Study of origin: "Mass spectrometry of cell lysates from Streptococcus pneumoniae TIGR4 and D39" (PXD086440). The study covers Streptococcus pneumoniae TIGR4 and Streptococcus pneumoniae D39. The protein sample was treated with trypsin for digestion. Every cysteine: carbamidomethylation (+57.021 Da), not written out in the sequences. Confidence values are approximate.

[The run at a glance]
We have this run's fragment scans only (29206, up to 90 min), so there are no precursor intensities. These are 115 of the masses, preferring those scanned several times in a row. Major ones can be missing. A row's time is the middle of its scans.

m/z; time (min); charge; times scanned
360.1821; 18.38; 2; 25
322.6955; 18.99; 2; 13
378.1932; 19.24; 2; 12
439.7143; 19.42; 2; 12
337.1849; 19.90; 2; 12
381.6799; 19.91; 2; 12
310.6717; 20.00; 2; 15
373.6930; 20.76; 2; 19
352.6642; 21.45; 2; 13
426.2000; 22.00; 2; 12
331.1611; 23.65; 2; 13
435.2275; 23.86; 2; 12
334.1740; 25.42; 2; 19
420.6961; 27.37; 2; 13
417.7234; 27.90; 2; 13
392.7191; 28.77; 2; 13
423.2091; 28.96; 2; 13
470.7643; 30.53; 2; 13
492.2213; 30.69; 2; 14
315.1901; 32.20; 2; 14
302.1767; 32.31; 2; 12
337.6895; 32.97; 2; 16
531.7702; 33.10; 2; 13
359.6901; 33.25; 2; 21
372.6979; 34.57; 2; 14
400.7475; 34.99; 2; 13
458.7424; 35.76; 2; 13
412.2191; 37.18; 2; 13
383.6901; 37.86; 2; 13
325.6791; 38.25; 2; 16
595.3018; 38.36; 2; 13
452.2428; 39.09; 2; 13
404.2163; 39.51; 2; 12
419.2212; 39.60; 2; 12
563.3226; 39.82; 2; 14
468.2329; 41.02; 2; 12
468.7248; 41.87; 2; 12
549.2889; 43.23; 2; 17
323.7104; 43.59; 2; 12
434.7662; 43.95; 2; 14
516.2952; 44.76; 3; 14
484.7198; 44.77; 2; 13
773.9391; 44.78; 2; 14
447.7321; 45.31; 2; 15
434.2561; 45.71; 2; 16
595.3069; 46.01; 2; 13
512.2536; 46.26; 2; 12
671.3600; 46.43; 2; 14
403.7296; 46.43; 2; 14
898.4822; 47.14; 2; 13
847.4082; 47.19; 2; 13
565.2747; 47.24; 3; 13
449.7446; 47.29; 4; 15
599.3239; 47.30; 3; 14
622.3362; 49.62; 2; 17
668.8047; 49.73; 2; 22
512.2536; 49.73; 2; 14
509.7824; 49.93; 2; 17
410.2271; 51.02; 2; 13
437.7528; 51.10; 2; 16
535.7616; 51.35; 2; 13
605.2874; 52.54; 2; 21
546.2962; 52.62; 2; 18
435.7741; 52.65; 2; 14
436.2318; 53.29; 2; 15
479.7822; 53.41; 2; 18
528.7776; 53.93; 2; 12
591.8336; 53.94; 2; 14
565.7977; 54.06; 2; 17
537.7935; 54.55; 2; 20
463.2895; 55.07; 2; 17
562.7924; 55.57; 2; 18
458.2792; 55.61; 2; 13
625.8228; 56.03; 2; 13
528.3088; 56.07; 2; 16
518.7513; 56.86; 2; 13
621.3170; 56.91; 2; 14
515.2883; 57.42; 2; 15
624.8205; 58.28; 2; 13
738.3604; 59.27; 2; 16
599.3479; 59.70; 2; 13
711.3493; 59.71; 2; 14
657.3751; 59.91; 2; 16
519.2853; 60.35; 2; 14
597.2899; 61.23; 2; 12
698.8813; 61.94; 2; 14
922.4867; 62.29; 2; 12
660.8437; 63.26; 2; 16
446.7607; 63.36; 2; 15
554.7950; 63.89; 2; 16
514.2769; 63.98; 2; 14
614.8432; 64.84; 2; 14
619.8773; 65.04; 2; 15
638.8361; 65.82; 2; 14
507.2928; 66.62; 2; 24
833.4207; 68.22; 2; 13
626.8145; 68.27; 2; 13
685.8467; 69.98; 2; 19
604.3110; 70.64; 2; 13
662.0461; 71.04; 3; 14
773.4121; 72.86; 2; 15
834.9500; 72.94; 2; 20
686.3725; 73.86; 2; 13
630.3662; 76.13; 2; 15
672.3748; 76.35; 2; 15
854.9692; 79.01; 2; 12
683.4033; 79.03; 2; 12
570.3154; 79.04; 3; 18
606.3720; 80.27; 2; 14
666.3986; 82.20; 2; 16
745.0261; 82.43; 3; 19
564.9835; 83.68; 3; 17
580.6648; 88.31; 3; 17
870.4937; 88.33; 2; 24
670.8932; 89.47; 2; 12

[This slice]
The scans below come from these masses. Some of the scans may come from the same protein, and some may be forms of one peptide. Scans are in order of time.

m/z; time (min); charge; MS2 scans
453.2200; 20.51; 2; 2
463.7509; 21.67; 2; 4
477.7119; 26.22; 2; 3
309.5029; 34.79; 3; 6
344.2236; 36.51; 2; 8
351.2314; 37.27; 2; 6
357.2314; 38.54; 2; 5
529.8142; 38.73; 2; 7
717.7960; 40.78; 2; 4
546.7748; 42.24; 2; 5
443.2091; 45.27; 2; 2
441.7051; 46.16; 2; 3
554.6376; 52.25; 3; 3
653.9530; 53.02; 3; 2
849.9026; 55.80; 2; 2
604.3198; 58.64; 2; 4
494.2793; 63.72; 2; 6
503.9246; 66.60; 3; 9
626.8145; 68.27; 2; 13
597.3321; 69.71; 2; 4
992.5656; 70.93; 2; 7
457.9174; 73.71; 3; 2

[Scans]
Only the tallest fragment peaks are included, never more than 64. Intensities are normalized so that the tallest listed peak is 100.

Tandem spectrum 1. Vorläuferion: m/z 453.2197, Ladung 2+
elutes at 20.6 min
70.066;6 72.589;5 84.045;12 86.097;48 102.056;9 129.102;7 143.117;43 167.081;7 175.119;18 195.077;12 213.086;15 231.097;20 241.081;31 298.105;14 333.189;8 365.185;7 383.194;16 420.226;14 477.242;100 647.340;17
Peaks accounted for:
- immonium E-H2O, 84.05
- immonium L/I, 86.10
- a1, 102.06
- y1, 175.12
- a2, 231.10
- b2-H2O, 241.08
- b3-H2O, 298.11
- y3, 333.19
- y4, 420.23
- y5, 477.24
- y7, 647.34
Leading candidate: EEGIGSGTR
Confidence: 0.99
From: Alanine--tRNA ligase (alaS, Q04JW5)

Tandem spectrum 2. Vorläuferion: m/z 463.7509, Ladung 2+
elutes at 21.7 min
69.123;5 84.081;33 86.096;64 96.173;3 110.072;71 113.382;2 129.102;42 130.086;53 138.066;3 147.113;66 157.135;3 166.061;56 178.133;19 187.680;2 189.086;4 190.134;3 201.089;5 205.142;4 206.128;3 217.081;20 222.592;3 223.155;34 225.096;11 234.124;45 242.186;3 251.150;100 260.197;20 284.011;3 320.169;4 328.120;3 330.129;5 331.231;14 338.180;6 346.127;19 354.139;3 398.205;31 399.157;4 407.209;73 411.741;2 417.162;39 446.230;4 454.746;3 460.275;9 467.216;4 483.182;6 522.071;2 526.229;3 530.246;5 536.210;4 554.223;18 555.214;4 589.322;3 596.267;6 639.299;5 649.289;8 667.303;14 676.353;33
Peaks accounted for:
- immonium K-NH3, 84.08
- immonium L/I, 86.10
- immonium H, 110.07
- y1-H2O, 129.10
- y1-NH3, 130.09
- y1, 147.11
- SE-CO internal, 189.09
- EA internal, 201.09
- SE internal, 217.08
- a2, 223.16
- HS internal, 225.10
- y2-H2O, 242.19
- b2, 251.15
- y2, 260.20
- b3-H2O, 320.17
- EEA internal, 330.13
- y3, 331.23
- b3, 338.18
- SEE internal, 346.13
- HSE internal, 354.14
- y7-H2O++, 398.21
- y7++, 407.21
- SEEA internal, 417.16
- precursor-H2O++, 454.75
- y4, 460.28
- b4, 467.22
- HSEE internal, 483.18
- y5, 589.32
- b5, 596.27
- b6-H2O, 649.29
- b6, 667.30
- y6, 676.35
Leading candidate: LHSEEAIK
Confidence: 0.99
From: Pyruvate oxidase (spxB, Q54970)

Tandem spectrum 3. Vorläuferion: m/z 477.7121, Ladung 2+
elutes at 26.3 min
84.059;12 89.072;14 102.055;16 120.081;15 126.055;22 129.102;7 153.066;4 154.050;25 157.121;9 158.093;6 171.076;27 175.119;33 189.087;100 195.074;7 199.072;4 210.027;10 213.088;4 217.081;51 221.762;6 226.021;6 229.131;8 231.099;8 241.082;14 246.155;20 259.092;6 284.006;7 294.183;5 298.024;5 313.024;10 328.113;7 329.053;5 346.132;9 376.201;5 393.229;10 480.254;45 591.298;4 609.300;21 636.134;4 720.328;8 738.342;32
Peaks accounted for:
- immonium E, 102.06
- immonium F, 120.08
- y1-NH3, 158.09
- y1, 175.12
- a2, 189.09
- b2-H2O, 199.07
- b2, 217.08
- y2-NH3, 229.13
- EE-CO internal, 231.10
- EE-H2O internal, 241.08
- y2, 246.16
- EE internal, 259.09
- b3-H2O, 328.11
- y3-NH3, 376.20
- y3, 393.23
- y4, 480.25
- y5-H2O, 591.30
- y5, 609.30
- y6-H2O, 720.33
- y6, 738.34
Leading candidate: SEEESFAR
Confidence: 0.99
From: Alanine--tRNA ligase (alaS, Q04JW5)

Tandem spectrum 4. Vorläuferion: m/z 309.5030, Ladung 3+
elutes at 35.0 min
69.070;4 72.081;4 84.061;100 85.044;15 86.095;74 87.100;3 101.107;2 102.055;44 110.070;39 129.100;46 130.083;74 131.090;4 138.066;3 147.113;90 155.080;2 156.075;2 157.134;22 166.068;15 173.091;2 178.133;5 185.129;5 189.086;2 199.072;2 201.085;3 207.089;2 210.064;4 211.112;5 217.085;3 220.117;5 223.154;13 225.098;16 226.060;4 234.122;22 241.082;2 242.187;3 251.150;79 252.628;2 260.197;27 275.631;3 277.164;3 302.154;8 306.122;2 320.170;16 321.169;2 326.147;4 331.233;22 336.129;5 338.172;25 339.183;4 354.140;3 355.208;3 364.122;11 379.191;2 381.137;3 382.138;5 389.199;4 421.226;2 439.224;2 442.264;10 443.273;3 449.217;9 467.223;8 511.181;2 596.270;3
The same neutral mass as scan 2, in a different charge state, but 13 min later. Shared peaks include that scan's b2, b4, b5, y1, y2 and y3.
Peaks accounted for:
- immonium L/I, 86.10
- immonium L/I M+1, 87.10
- immonium K, 101.11
- immonium E, 102.06
- immonium H, 110.07
- y1, 147.11
- AI-CO internal, 157.13
- EA-CO internal, 173.09
- AI internal, 185.13
- EA internal, 201.09
- HS-H2O internal, 207.09
- a2, 223.15
- HS internal, 225.10
- y2-H2O, 242.19
- b2, 251.15
- y2, 260.20
- b3-H2O, 320.17
- y3, 331.23
- HSE-H2O internal, 336.13
- HSE internal, 354.14
- y4-H2O, 442.26
- b4-H2O, 449.22
- b4, 467.22
- b5, 596.27
Leading candidate: LHSEEAIK
Confidence: 0.99
From: Pyruvate oxidase (spxB, Q54970)

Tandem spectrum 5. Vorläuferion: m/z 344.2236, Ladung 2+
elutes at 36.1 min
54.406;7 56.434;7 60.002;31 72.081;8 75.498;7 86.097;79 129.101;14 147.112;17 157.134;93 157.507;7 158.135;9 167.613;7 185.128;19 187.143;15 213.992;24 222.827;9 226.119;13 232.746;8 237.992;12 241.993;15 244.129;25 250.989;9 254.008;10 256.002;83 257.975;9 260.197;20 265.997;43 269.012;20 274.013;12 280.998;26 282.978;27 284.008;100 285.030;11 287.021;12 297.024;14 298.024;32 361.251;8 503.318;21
Peaks accounted for:
- immonium L/I, 86.10
- y1-H2O, 129.10
- y1, 147.11
- a2, 157.13
- b2, 185.13
- AAT-H2O internal, 226.12
- AAT internal, 244.13
- y2, 260.20
- y5, 503.32
Leading candidate: AIAATLK
Confidence: 0.95
From: Alanine--tRNA ligase (alaS, Q04JW5)

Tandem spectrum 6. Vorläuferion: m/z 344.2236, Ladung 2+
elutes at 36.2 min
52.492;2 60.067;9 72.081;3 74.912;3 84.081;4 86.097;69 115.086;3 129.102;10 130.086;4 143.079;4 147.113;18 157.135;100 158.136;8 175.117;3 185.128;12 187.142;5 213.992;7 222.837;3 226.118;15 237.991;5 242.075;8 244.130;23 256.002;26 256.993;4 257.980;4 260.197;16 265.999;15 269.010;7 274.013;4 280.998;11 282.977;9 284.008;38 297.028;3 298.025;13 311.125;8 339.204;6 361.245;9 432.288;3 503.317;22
The same precursor as scan 5 and at about the same time. The peaks in common include scan 5's b2, y1, y2 and y5.
Peaks accounted for:
- immonium K-NH3, 84.08
- immonium L/I, 86.10
- y1-H2O, 129.10
- y1-NH3, 130.09
- y1, 147.11
- a2, 157.14
- a2 M+1, 158.14
- b2, 185.13
- AAT-H2O internal, 226.12
- AAT internal, 244.13
- y2, 260.20
- y3, 361.25
- y5, 503.32
Leading candidate: AIAATLK
Confidence: 0.99
From: Alanine--tRNA ligase (alaS, Q04JW5)

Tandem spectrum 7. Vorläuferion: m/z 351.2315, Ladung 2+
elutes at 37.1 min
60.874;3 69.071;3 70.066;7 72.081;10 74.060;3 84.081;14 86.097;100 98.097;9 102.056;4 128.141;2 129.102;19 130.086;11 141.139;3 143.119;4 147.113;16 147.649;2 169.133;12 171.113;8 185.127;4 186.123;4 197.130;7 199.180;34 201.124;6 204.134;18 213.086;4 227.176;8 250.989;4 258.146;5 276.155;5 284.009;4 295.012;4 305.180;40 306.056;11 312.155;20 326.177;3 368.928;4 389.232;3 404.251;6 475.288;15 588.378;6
Peaks accounted for:
- immonium V, 72.08
- immonium T, 74.06
- immonium K-NH3, 84.08
- immonium L/I, 86.10
- y1-H2O, 129.10
- y1-NH3, 130.09
- AV-CO internal, 143.12
- y1, 147.11
- AV internal, 171.11
- LA internal, 185.13
- y2-H2O, 186.12
- a2, 199.18
- VT internal, 201.12
- y2, 204.13
- b2, 227.18
- VTG internal, 258.15
- y3, 305.18
- y4, 404.25
- y5, 475.29
- y6, 588.38
Leading candidate: ILAVTGK
Confidence: 0.95
From: Alanine--tRNA ligase (alaS, Q04JW5)

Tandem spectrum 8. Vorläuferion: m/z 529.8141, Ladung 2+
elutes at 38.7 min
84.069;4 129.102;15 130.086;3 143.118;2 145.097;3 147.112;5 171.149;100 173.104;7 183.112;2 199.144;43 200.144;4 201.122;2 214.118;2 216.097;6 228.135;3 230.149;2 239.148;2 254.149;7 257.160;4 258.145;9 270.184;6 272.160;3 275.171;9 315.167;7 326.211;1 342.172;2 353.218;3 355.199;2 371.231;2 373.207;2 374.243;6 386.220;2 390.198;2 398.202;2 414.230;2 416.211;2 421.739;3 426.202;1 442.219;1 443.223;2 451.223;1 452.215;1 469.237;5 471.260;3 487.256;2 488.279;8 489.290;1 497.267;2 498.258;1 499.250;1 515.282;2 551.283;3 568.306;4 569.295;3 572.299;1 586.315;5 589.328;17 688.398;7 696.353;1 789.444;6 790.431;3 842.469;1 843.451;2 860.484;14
Peaks accounted for:
- y1-H2O, 129.10
- y1-NH3, 130.09
- y1, 147.11
- a2, 171.15
- TV-H2O internal, 183.11
- b2, 199.14
- TV internal, 201.12
- NV internal, 214.12
- TN internal, 216.10
- VQ internal, 228.14
- VAT-H2O internal, 254.15
- y2-H2O, 257.16
- y2-NH3, 258.15
- b3, 270.18
- VAT internal, 272.16
- y2, 275.17
- VTN internal, 315.17
- b4-H2O, 353.22
- b4, 371.23
- ATVT internal, 373.21
- y3, 374.24
- y7-H2O++, 386.22
- TVTN internal, 416.21
- y8-H2O++, 421.74
- TNVQ internal, 443.22
- y4-NH3, 471.26
- y4, 488.28
- y5-NH3, 572.30
- y5, 589.33
- y6, 688.40
- y7, 789.44
- y8-H2O, 842.47
- y8-NH3, 843.45
- y8, 860.48
Leading candidate: VVATVTNVQK
Confidence: 0.99
From: a variant or close relative of Alanine--tRNA ligase (alaS, Q04JW5)

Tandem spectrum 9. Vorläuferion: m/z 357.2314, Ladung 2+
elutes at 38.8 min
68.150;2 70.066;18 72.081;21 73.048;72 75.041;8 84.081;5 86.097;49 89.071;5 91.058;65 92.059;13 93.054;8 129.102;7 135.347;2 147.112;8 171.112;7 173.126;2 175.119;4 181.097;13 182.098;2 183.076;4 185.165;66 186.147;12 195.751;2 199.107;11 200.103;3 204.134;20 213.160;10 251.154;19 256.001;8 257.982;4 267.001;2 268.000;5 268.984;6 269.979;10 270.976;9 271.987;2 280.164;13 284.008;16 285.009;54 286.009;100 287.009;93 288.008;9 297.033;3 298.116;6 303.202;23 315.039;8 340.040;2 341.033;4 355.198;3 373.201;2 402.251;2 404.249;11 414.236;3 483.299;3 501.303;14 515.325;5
Peaks accounted for:
- immonium P, 70.07
- immonium V, 72.08
- immonium K-NH3, 84.08
- immonium L/I, 86.10
- y1-H2O, 129.10
- y1, 147.11
- a2, 185.17
- y2, 204.13
- b2, 213.16
- y5++, 251.15
- y3, 303.20
- PTVG internal, 355.20
- y4, 404.25
- y5-H2O, 483.30
- y5, 501.30
Leading candidate: LVPTVGK
Confidence: 0.75
From: Alanine--tRNA ligase (alaS, Q04JW5), if the peptide is right

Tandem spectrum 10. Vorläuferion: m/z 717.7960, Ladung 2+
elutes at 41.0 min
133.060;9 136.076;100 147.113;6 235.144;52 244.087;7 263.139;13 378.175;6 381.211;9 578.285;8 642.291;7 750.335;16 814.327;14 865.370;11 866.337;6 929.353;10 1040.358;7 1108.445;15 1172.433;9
Peaks accounted for:
- immonium Y, 136.08
- y1, 147.11
- a2, 235.14
- b2, 263.14
- y3, 381.21
- y5, 642.29
- y7-CH4SO, 750.34
- y7, 814.33
- y8-CH4SO, 865.37
- y8, 929.35
- y10-CH4SO, 1108.45
- y10, 1172.43
Leading candidate: VYDQDGDNM[+15.9949]SFK
Confidence: 0.99
From: Alanine--tRNA ligase (alaS, Q04JW5)

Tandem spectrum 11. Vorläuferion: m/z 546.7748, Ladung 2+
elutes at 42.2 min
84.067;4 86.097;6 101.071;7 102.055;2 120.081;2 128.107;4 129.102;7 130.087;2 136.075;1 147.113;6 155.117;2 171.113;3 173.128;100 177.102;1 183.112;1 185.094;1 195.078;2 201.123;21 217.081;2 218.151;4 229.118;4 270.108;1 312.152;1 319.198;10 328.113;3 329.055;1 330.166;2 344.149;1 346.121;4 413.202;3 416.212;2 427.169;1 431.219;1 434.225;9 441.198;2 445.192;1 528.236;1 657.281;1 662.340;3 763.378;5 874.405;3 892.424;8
Peaks accounted for:
- immonium L/I, 86.10
- immonium E, 102.06
- y1-H2O, 129.10
- y1-NH3, 130.09
- y1, 147.11
- a2, 173.13
- b2-H2O, 183.11
- b2, 201.12
- TD internal, 217.08
- y2, 218.15
- VE internal, 229.12
- b3-H2O, 312.15
- y3, 319.20
- b3, 330.17
- b4-H2O, 413.20
- y4-H2O, 416.21
- b4, 431.22
- y4, 434.23
- VETD internal, 445.19
- b5-H2O, 528.24
- y6, 662.34
- y7, 763.38
- y8-H2O, 874.41
- y8, 892.42
Leading candidate: TVETDIDTAK
Confidence: 0.99
From: Alanine--tRNA ligase (alaS, Q04JW5)

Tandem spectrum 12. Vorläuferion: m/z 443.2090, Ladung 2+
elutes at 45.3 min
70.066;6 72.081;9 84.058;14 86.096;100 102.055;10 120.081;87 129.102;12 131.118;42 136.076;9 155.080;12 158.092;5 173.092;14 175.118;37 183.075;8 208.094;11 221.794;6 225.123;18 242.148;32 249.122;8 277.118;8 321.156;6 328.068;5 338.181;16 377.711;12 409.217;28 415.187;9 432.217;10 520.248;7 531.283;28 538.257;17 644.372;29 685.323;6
Peaks accounted for:
- a1, 102.06
- immonium F, 120.08
- immonium Y, 136.08
- y1-NH3, 158.09
- a2, 173.09
- y1, 175.12
- b2-H2O, 183.08
- FE-CO internal, 249.12
- FE internal, 277.12
- y2-NH3, 321.16
- y2, 338.18
- y3, 409.22
- y4-H2O, 520.25
- y4, 538.26
- y5, 685.32
Leading candidate: EAFEAYR
Confidence: 0.99
From: Alanine--tRNA ligase (alaS, Q04JW5)

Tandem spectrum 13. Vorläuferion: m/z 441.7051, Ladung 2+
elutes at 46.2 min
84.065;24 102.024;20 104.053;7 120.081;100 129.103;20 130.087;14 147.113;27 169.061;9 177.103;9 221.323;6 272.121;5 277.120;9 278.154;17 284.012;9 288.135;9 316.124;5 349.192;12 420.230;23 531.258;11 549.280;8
Peaks accounted for:
- immonium M, 104.05
- immonium F, 120.08
- y1-H2O, 129.10
- y1-NH3, 130.09
- y1, 147.11
- b2-H2O, 169.06
- FE internal, 277.12
- y2, 278.15
- b3-H2O, 316.12
- y3, 349.19
- y4, 420.23
- y5-H2O, 531.26
- y5, 549.28
Leading candidate: EGFEAAMK
Confidence: 0.99
From: Alanine--tRNA ligase (alaS, Q04JW5)

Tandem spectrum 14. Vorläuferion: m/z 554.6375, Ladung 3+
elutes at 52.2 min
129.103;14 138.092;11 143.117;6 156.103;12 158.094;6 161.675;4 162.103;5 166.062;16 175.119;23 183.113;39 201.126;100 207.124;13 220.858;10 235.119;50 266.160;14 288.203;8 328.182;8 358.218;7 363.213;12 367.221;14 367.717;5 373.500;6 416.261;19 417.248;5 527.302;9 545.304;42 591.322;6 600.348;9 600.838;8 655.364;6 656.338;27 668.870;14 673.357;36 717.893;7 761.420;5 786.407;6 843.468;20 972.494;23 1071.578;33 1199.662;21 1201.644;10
Peaks accounted for:
- y1-NH3, 158.09
- y1, 175.12
- a2, 201.13
- PH-CO internal, 207.12
- PH internal, 235.12
- HK internal, 266.16
- y2, 288.20
- y5-H2O++, 328.18
- PHK internal, 363.21
- y3, 416.26
- y4, 545.30
- b5, 591.32
- y5-NH3, 656.34
- y11++, 668.87
- y5, 673.36
- y7, 843.47
- y9, 1071.58
- y10, 1199.66
Leading candidate: EVPHKVEGLQEQLR
Confidence: 0.99
From: Alanine--tRNA ligase (alaS, Q04JW5)

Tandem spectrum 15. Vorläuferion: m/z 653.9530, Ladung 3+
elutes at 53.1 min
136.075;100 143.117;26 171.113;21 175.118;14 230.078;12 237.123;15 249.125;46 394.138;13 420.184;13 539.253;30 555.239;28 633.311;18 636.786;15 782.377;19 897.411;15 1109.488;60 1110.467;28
Peaks accounted for:
- immonium Y, 136.08
- y1, 175.12
- y4, 539.25
- y9++, 555.24
- y10++, 636.79
- y6, 782.38
- y7, 897.41
- y9, 1109.49
Leading candidate: LYM[+15.9949]TYYPDDKDSYNR
Confidence: 0.90
From: Alanine--tRNA ligase (alaS, Q04JW5)

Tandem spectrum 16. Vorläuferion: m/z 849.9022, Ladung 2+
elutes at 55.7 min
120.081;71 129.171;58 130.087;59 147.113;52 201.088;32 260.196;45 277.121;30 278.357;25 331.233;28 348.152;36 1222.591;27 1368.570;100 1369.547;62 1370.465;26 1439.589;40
Peaks accounted for:
- immonium F, 120.08
- y1-NH3, 130.09
- y1, 147.11
- b2, 201.09
- y2, 260.20
- y3, 331.23
- b3, 348.15
- y10, 1222.59
- b11, 1368.57
- b12, 1439.59
Leading candidate: EAFEAYREQEDALK
Confidence: 0.90
From: Alanine--tRNA ligase (alaS, Q04JW5)

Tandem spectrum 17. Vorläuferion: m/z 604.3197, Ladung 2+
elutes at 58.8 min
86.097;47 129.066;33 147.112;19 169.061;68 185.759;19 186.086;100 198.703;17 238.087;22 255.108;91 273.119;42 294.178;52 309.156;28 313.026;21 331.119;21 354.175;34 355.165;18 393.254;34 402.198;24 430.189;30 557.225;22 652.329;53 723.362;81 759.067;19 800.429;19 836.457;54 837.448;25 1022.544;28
Peaks accounted for:
- immonium L/I, 86.10
- AG internal, 129.07
- y1, 147.11
- b2-NH3, 169.06
- b2, 186.09
- b3-H2O, 255.11
- b3, 273.12
- y2, 294.18
- b4-H2O, 354.18
- b4-NH3, 355.17
- y3, 393.25
- y6, 652.33
- y7, 723.36
- y8, 836.46
- y10, 1022.54
Leading candidate: GQSVIAGSDVFK
Confidence: 0.99
From: a variant or close relative of Alanine--tRNA ligase (alaS, Q04JW5)

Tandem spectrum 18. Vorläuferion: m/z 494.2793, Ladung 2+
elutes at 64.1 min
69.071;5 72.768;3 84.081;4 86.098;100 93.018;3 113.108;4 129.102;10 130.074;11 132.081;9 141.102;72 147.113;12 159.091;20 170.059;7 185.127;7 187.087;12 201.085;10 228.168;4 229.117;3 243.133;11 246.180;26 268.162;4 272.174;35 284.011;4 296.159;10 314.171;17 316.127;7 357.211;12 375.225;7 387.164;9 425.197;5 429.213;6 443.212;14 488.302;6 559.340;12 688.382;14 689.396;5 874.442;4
Peaks accounted for:
- immonium K-NH3, 84.08
- immonium L/I, 86.10
- y1-H2O, 129.10
- y1, 147.11
- immonium W, 159.09
- AL internal, 185.13
- EA internal, 201.09
- y2-H2O, 228.17
- EV internal, 229.12
- LE internal, 243.13
- y2, 246.18
- a2, 272.17
- EAL-H2O internal, 296.16
- EAL internal, 314.17
- WE internal, 316.13
- y3-H2O, 357.21
- y3, 375.23
- WEA internal, 387.16
- b3, 429.21
- EALE internal, 443.21
- y4, 488.30
- y5, 559.34
- y6, 688.38
Leading candidate: IWEALEVK
Confidence: 0.99
From: Alanine--tRNA ligase (alaS, Q04JW5)

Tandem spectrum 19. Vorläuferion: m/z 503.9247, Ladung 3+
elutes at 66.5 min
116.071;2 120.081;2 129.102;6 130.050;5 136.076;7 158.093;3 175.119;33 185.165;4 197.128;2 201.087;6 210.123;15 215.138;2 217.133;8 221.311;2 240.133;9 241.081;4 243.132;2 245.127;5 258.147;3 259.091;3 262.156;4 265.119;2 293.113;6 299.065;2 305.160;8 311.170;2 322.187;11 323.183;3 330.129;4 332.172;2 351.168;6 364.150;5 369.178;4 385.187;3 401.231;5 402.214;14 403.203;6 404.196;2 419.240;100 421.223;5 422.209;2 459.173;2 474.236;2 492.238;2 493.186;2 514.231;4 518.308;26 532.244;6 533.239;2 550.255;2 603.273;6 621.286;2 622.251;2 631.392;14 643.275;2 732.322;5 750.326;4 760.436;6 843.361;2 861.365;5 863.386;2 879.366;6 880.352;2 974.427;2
Peaks accounted for:
- immonium F, 120.08
- immonium Y, 136.08
- y1-NH3, 158.09
- y1, 175.12
- VP internal, 197.13
- EA internal, 201.09
- y3++, 210.12
- EL-CO internal, 215.14
- PF-CO internal, 217.13
- b2-H2O, 240.13
- EE-H2O internal, 241.08
- EL internal, 243.13
- PF internal, 245.13
- b2, 258.15
- EE internal, 259.09
- YE-CO internal, 265.12
- YE internal, 293.11
- y2-NH3, 305.16
- y2, 322.19
- EAE internal, 330.13
- YEA internal, 364.15
- y3-H2O, 401.23
- y3-NH3, 402.21
- b3-H2O, 403.20
- y3, 419.24
- EAEE internal, 459.17
- y4, 518.31
- b4-H2O, 532.24
- b4, 550.26
- b5-H2O, 603.27
- b5, 621.29
- y5, 631.39
- b6-H2O, 732.32
- b6, 750.33
- y6, 760.44
- b7-H2O, 861.37
- b7, 879.37
Leading candidate: EKYEAEELVPFR
Confidence: 0.99
From: Pyruvate oxidase (spxB, Q54970)

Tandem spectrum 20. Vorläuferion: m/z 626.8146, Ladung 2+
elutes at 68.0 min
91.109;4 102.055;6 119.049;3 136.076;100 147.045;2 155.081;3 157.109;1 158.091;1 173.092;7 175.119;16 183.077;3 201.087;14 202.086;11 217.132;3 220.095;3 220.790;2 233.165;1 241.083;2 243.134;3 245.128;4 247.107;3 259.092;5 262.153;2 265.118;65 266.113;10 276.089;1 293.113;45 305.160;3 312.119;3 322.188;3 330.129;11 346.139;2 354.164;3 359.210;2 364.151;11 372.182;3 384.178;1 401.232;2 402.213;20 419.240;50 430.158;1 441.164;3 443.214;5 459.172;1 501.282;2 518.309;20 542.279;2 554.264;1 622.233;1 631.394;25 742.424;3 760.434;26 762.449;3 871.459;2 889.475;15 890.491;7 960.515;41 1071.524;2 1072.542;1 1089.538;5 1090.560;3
Relative to scan 19, the neutral mass is about 257.14 Da lighter. Shared peaks include scan 19's y1, y2, y3, y4, y5 and y6. Shifted by that mass: scan 19's b4 to 293.11 (b2 here), b5 to 364.15 (b3 here), b7 to 622.23 (b5 here).
Peaks accounted for:
- immonium E, 102.06
- immonium Y, 136.08
- y1-H2O, 157.11
- y1-NH3, 158.09
- EA-CO internal, 173.09
- y1, 175.12
- EA-H2O internal, 183.08
- EA internal, 201.09
- PF-CO internal, 217.13
- EE-H2O internal, 241.08
- EL internal, 243.13
- PF internal, 245.13
- EE internal, 259.09
- a2, 265.12
- b2, 293.11
- y2-NH3, 305.16
- EAE-H2O internal, 312.12
- y2, 322.19
- EAE internal, 330.13
- b3-H2O, 346.14
- b3, 364.15
- y3-H2O, 401.23
- y3-NH3, 402.21
- y3, 419.24
- AEEL internal, 443.21
- EAEE internal, 459.17
- y4-NH3, 501.28
- y4, 518.31
- b5, 622.23
- y5, 631.39
- y6-H2O, 742.42
- y6, 760.43
- y7-H2O, 871.46
- y7, 889.48
- y8, 960.52
- y9-NH3, 1072.54
Leading candidate: YEAEELVPFR
Confidence: 0.99
From: Pyruvate oxidase (spxB, Q54970)

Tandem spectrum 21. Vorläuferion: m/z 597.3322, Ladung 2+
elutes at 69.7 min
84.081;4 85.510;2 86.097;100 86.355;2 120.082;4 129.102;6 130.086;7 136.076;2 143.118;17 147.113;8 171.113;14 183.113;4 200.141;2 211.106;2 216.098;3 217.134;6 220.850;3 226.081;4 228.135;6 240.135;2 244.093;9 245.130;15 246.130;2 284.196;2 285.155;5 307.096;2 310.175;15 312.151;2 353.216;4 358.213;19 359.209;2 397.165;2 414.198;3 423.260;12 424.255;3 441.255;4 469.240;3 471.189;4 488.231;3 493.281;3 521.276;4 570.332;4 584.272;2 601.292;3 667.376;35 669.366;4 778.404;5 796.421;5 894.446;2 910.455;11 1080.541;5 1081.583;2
Peaks accounted for:
- immonium K-NH3, 84.08
- immonium L/I, 86.10
- immonium F, 120.08
- y1-H2O, 129.10
- y1-NH3, 130.09
- immonium Y, 136.08
- a2, 143.12
- y1, 147.11
- b2, 171.11
- NE-CO internal, 216.10
- PF-CO internal, 217.13
- NE-H2O internal, 226.08
- IN internal, 228.14
- NE internal, 244.09
- PF internal, 245.13
- b3, 284.20
- GIN internal, 285.16
- y2, 310.18
- PFL internal, 358.21
- GINE internal, 414.20
- y3, 423.26
- PFLY internal, 521.28
- y4, 570.33
- y5, 667.38
- y6-H2O, 778.40
- y6, 796.42
- y7, 910.46
Leading candidate: LGINEPFLYK
Confidence: 0.99
From: Alanine--tRNA ligase (alaS, Q04JW5)

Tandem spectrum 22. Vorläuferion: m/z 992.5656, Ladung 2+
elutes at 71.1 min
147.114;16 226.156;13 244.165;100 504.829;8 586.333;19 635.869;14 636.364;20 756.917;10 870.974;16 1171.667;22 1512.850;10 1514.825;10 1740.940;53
Peaks accounted for:
- y1, 147.11
- y2-H2O, 226.16
- y2, 244.17
- b10++, 586.33
- b11++, 635.87
- b5, 636.36
- b13++, 756.92
- b15++, 870.97
- b10, 1171.67
- b13, 1512.85
- b15, 1740.94
Leading candidate: ITQHRPLPVEVLELDPK
Confidence: 0.90
From: Pyruvate oxidase (spxB, Q54970)

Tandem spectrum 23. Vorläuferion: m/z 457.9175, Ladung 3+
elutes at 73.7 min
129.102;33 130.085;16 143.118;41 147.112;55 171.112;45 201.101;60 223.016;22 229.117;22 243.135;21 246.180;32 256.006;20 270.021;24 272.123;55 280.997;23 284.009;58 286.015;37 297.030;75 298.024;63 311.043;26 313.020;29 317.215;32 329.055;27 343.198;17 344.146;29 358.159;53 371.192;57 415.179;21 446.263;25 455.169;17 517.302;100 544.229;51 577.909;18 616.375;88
Peaks accounted for:
- y1-H2O, 129.10
- y1-NH3, 130.09
- y1, 147.11
- b2, 243.14
- y2, 246.18
- AEA internal, 272.12
- y3, 317.22
- DID internal, 344.15
- b3, 358.16
- VAEA internal, 371.19
- DIDA internal, 415.18
- y4, 446.26
- y5, 517.30
- y6, 616.38
Leading candidate: IEDIDAVVAEAVK
Confidence: 0.99
From: Pyruvate oxidase (spxB, Q54970)

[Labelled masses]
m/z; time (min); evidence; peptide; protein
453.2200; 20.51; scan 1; EEGIGSGTR; alaS
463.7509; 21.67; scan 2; LHSEEAIK; spxB
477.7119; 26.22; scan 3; SEEESFAR; alaS
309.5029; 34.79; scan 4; LHSEEAIK; spxB
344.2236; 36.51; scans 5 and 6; AIAATLK; alaS
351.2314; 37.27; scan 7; ILAVTGK; alaS
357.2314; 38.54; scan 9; LVPTVGK (uncertain); alaS, if the peptide is right
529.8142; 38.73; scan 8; VVATVTNVQK; a variant or close relative of alaS
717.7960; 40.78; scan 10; VYDQDGDNM[+15.9949]SFK; alaS
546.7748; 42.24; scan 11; TVETDIDTAK; alaS
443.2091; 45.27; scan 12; EAFEAYR; alaS
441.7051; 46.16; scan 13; EGFEAAMK; alaS
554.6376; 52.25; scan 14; EVPHKVEGLQEQLR; alaS
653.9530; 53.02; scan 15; LYM[+15.9949]TYYPDDKDSYNR; alaS
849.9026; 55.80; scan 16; EAFEAYREQEDALK; alaS
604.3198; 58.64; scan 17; GQSVIAGSDVFK; a variant or close relative of alaS
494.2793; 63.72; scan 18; IWEALEVK; alaS
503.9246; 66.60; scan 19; EKYEAEELVPFR; spxB
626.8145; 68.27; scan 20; YEAEELVPFR; spxB
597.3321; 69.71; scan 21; LGINEPFLYK; alaS
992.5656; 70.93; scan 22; ITQHRPLPVEVLELDPK; spxB
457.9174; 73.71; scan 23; IEDIDAVVAEAVK; spxB

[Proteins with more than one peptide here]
- Scans 1, 3, 5, 6, 7, 8, 10, 11, 12, 13, 14, 15, 16, 17, 18 and 21: 15 peptides of Alanine--tRNA ligase (alaS, Q04JW5) or of its close relatives. Scan 9 may belong here too.
- Scans 2, 4, 19, 20, 22 and 23: 5 peptides of Pyruvate oxidase (spxB, Q54970). These scans cover residues 512-524, 538-562 and 566-577 of its 591 residues.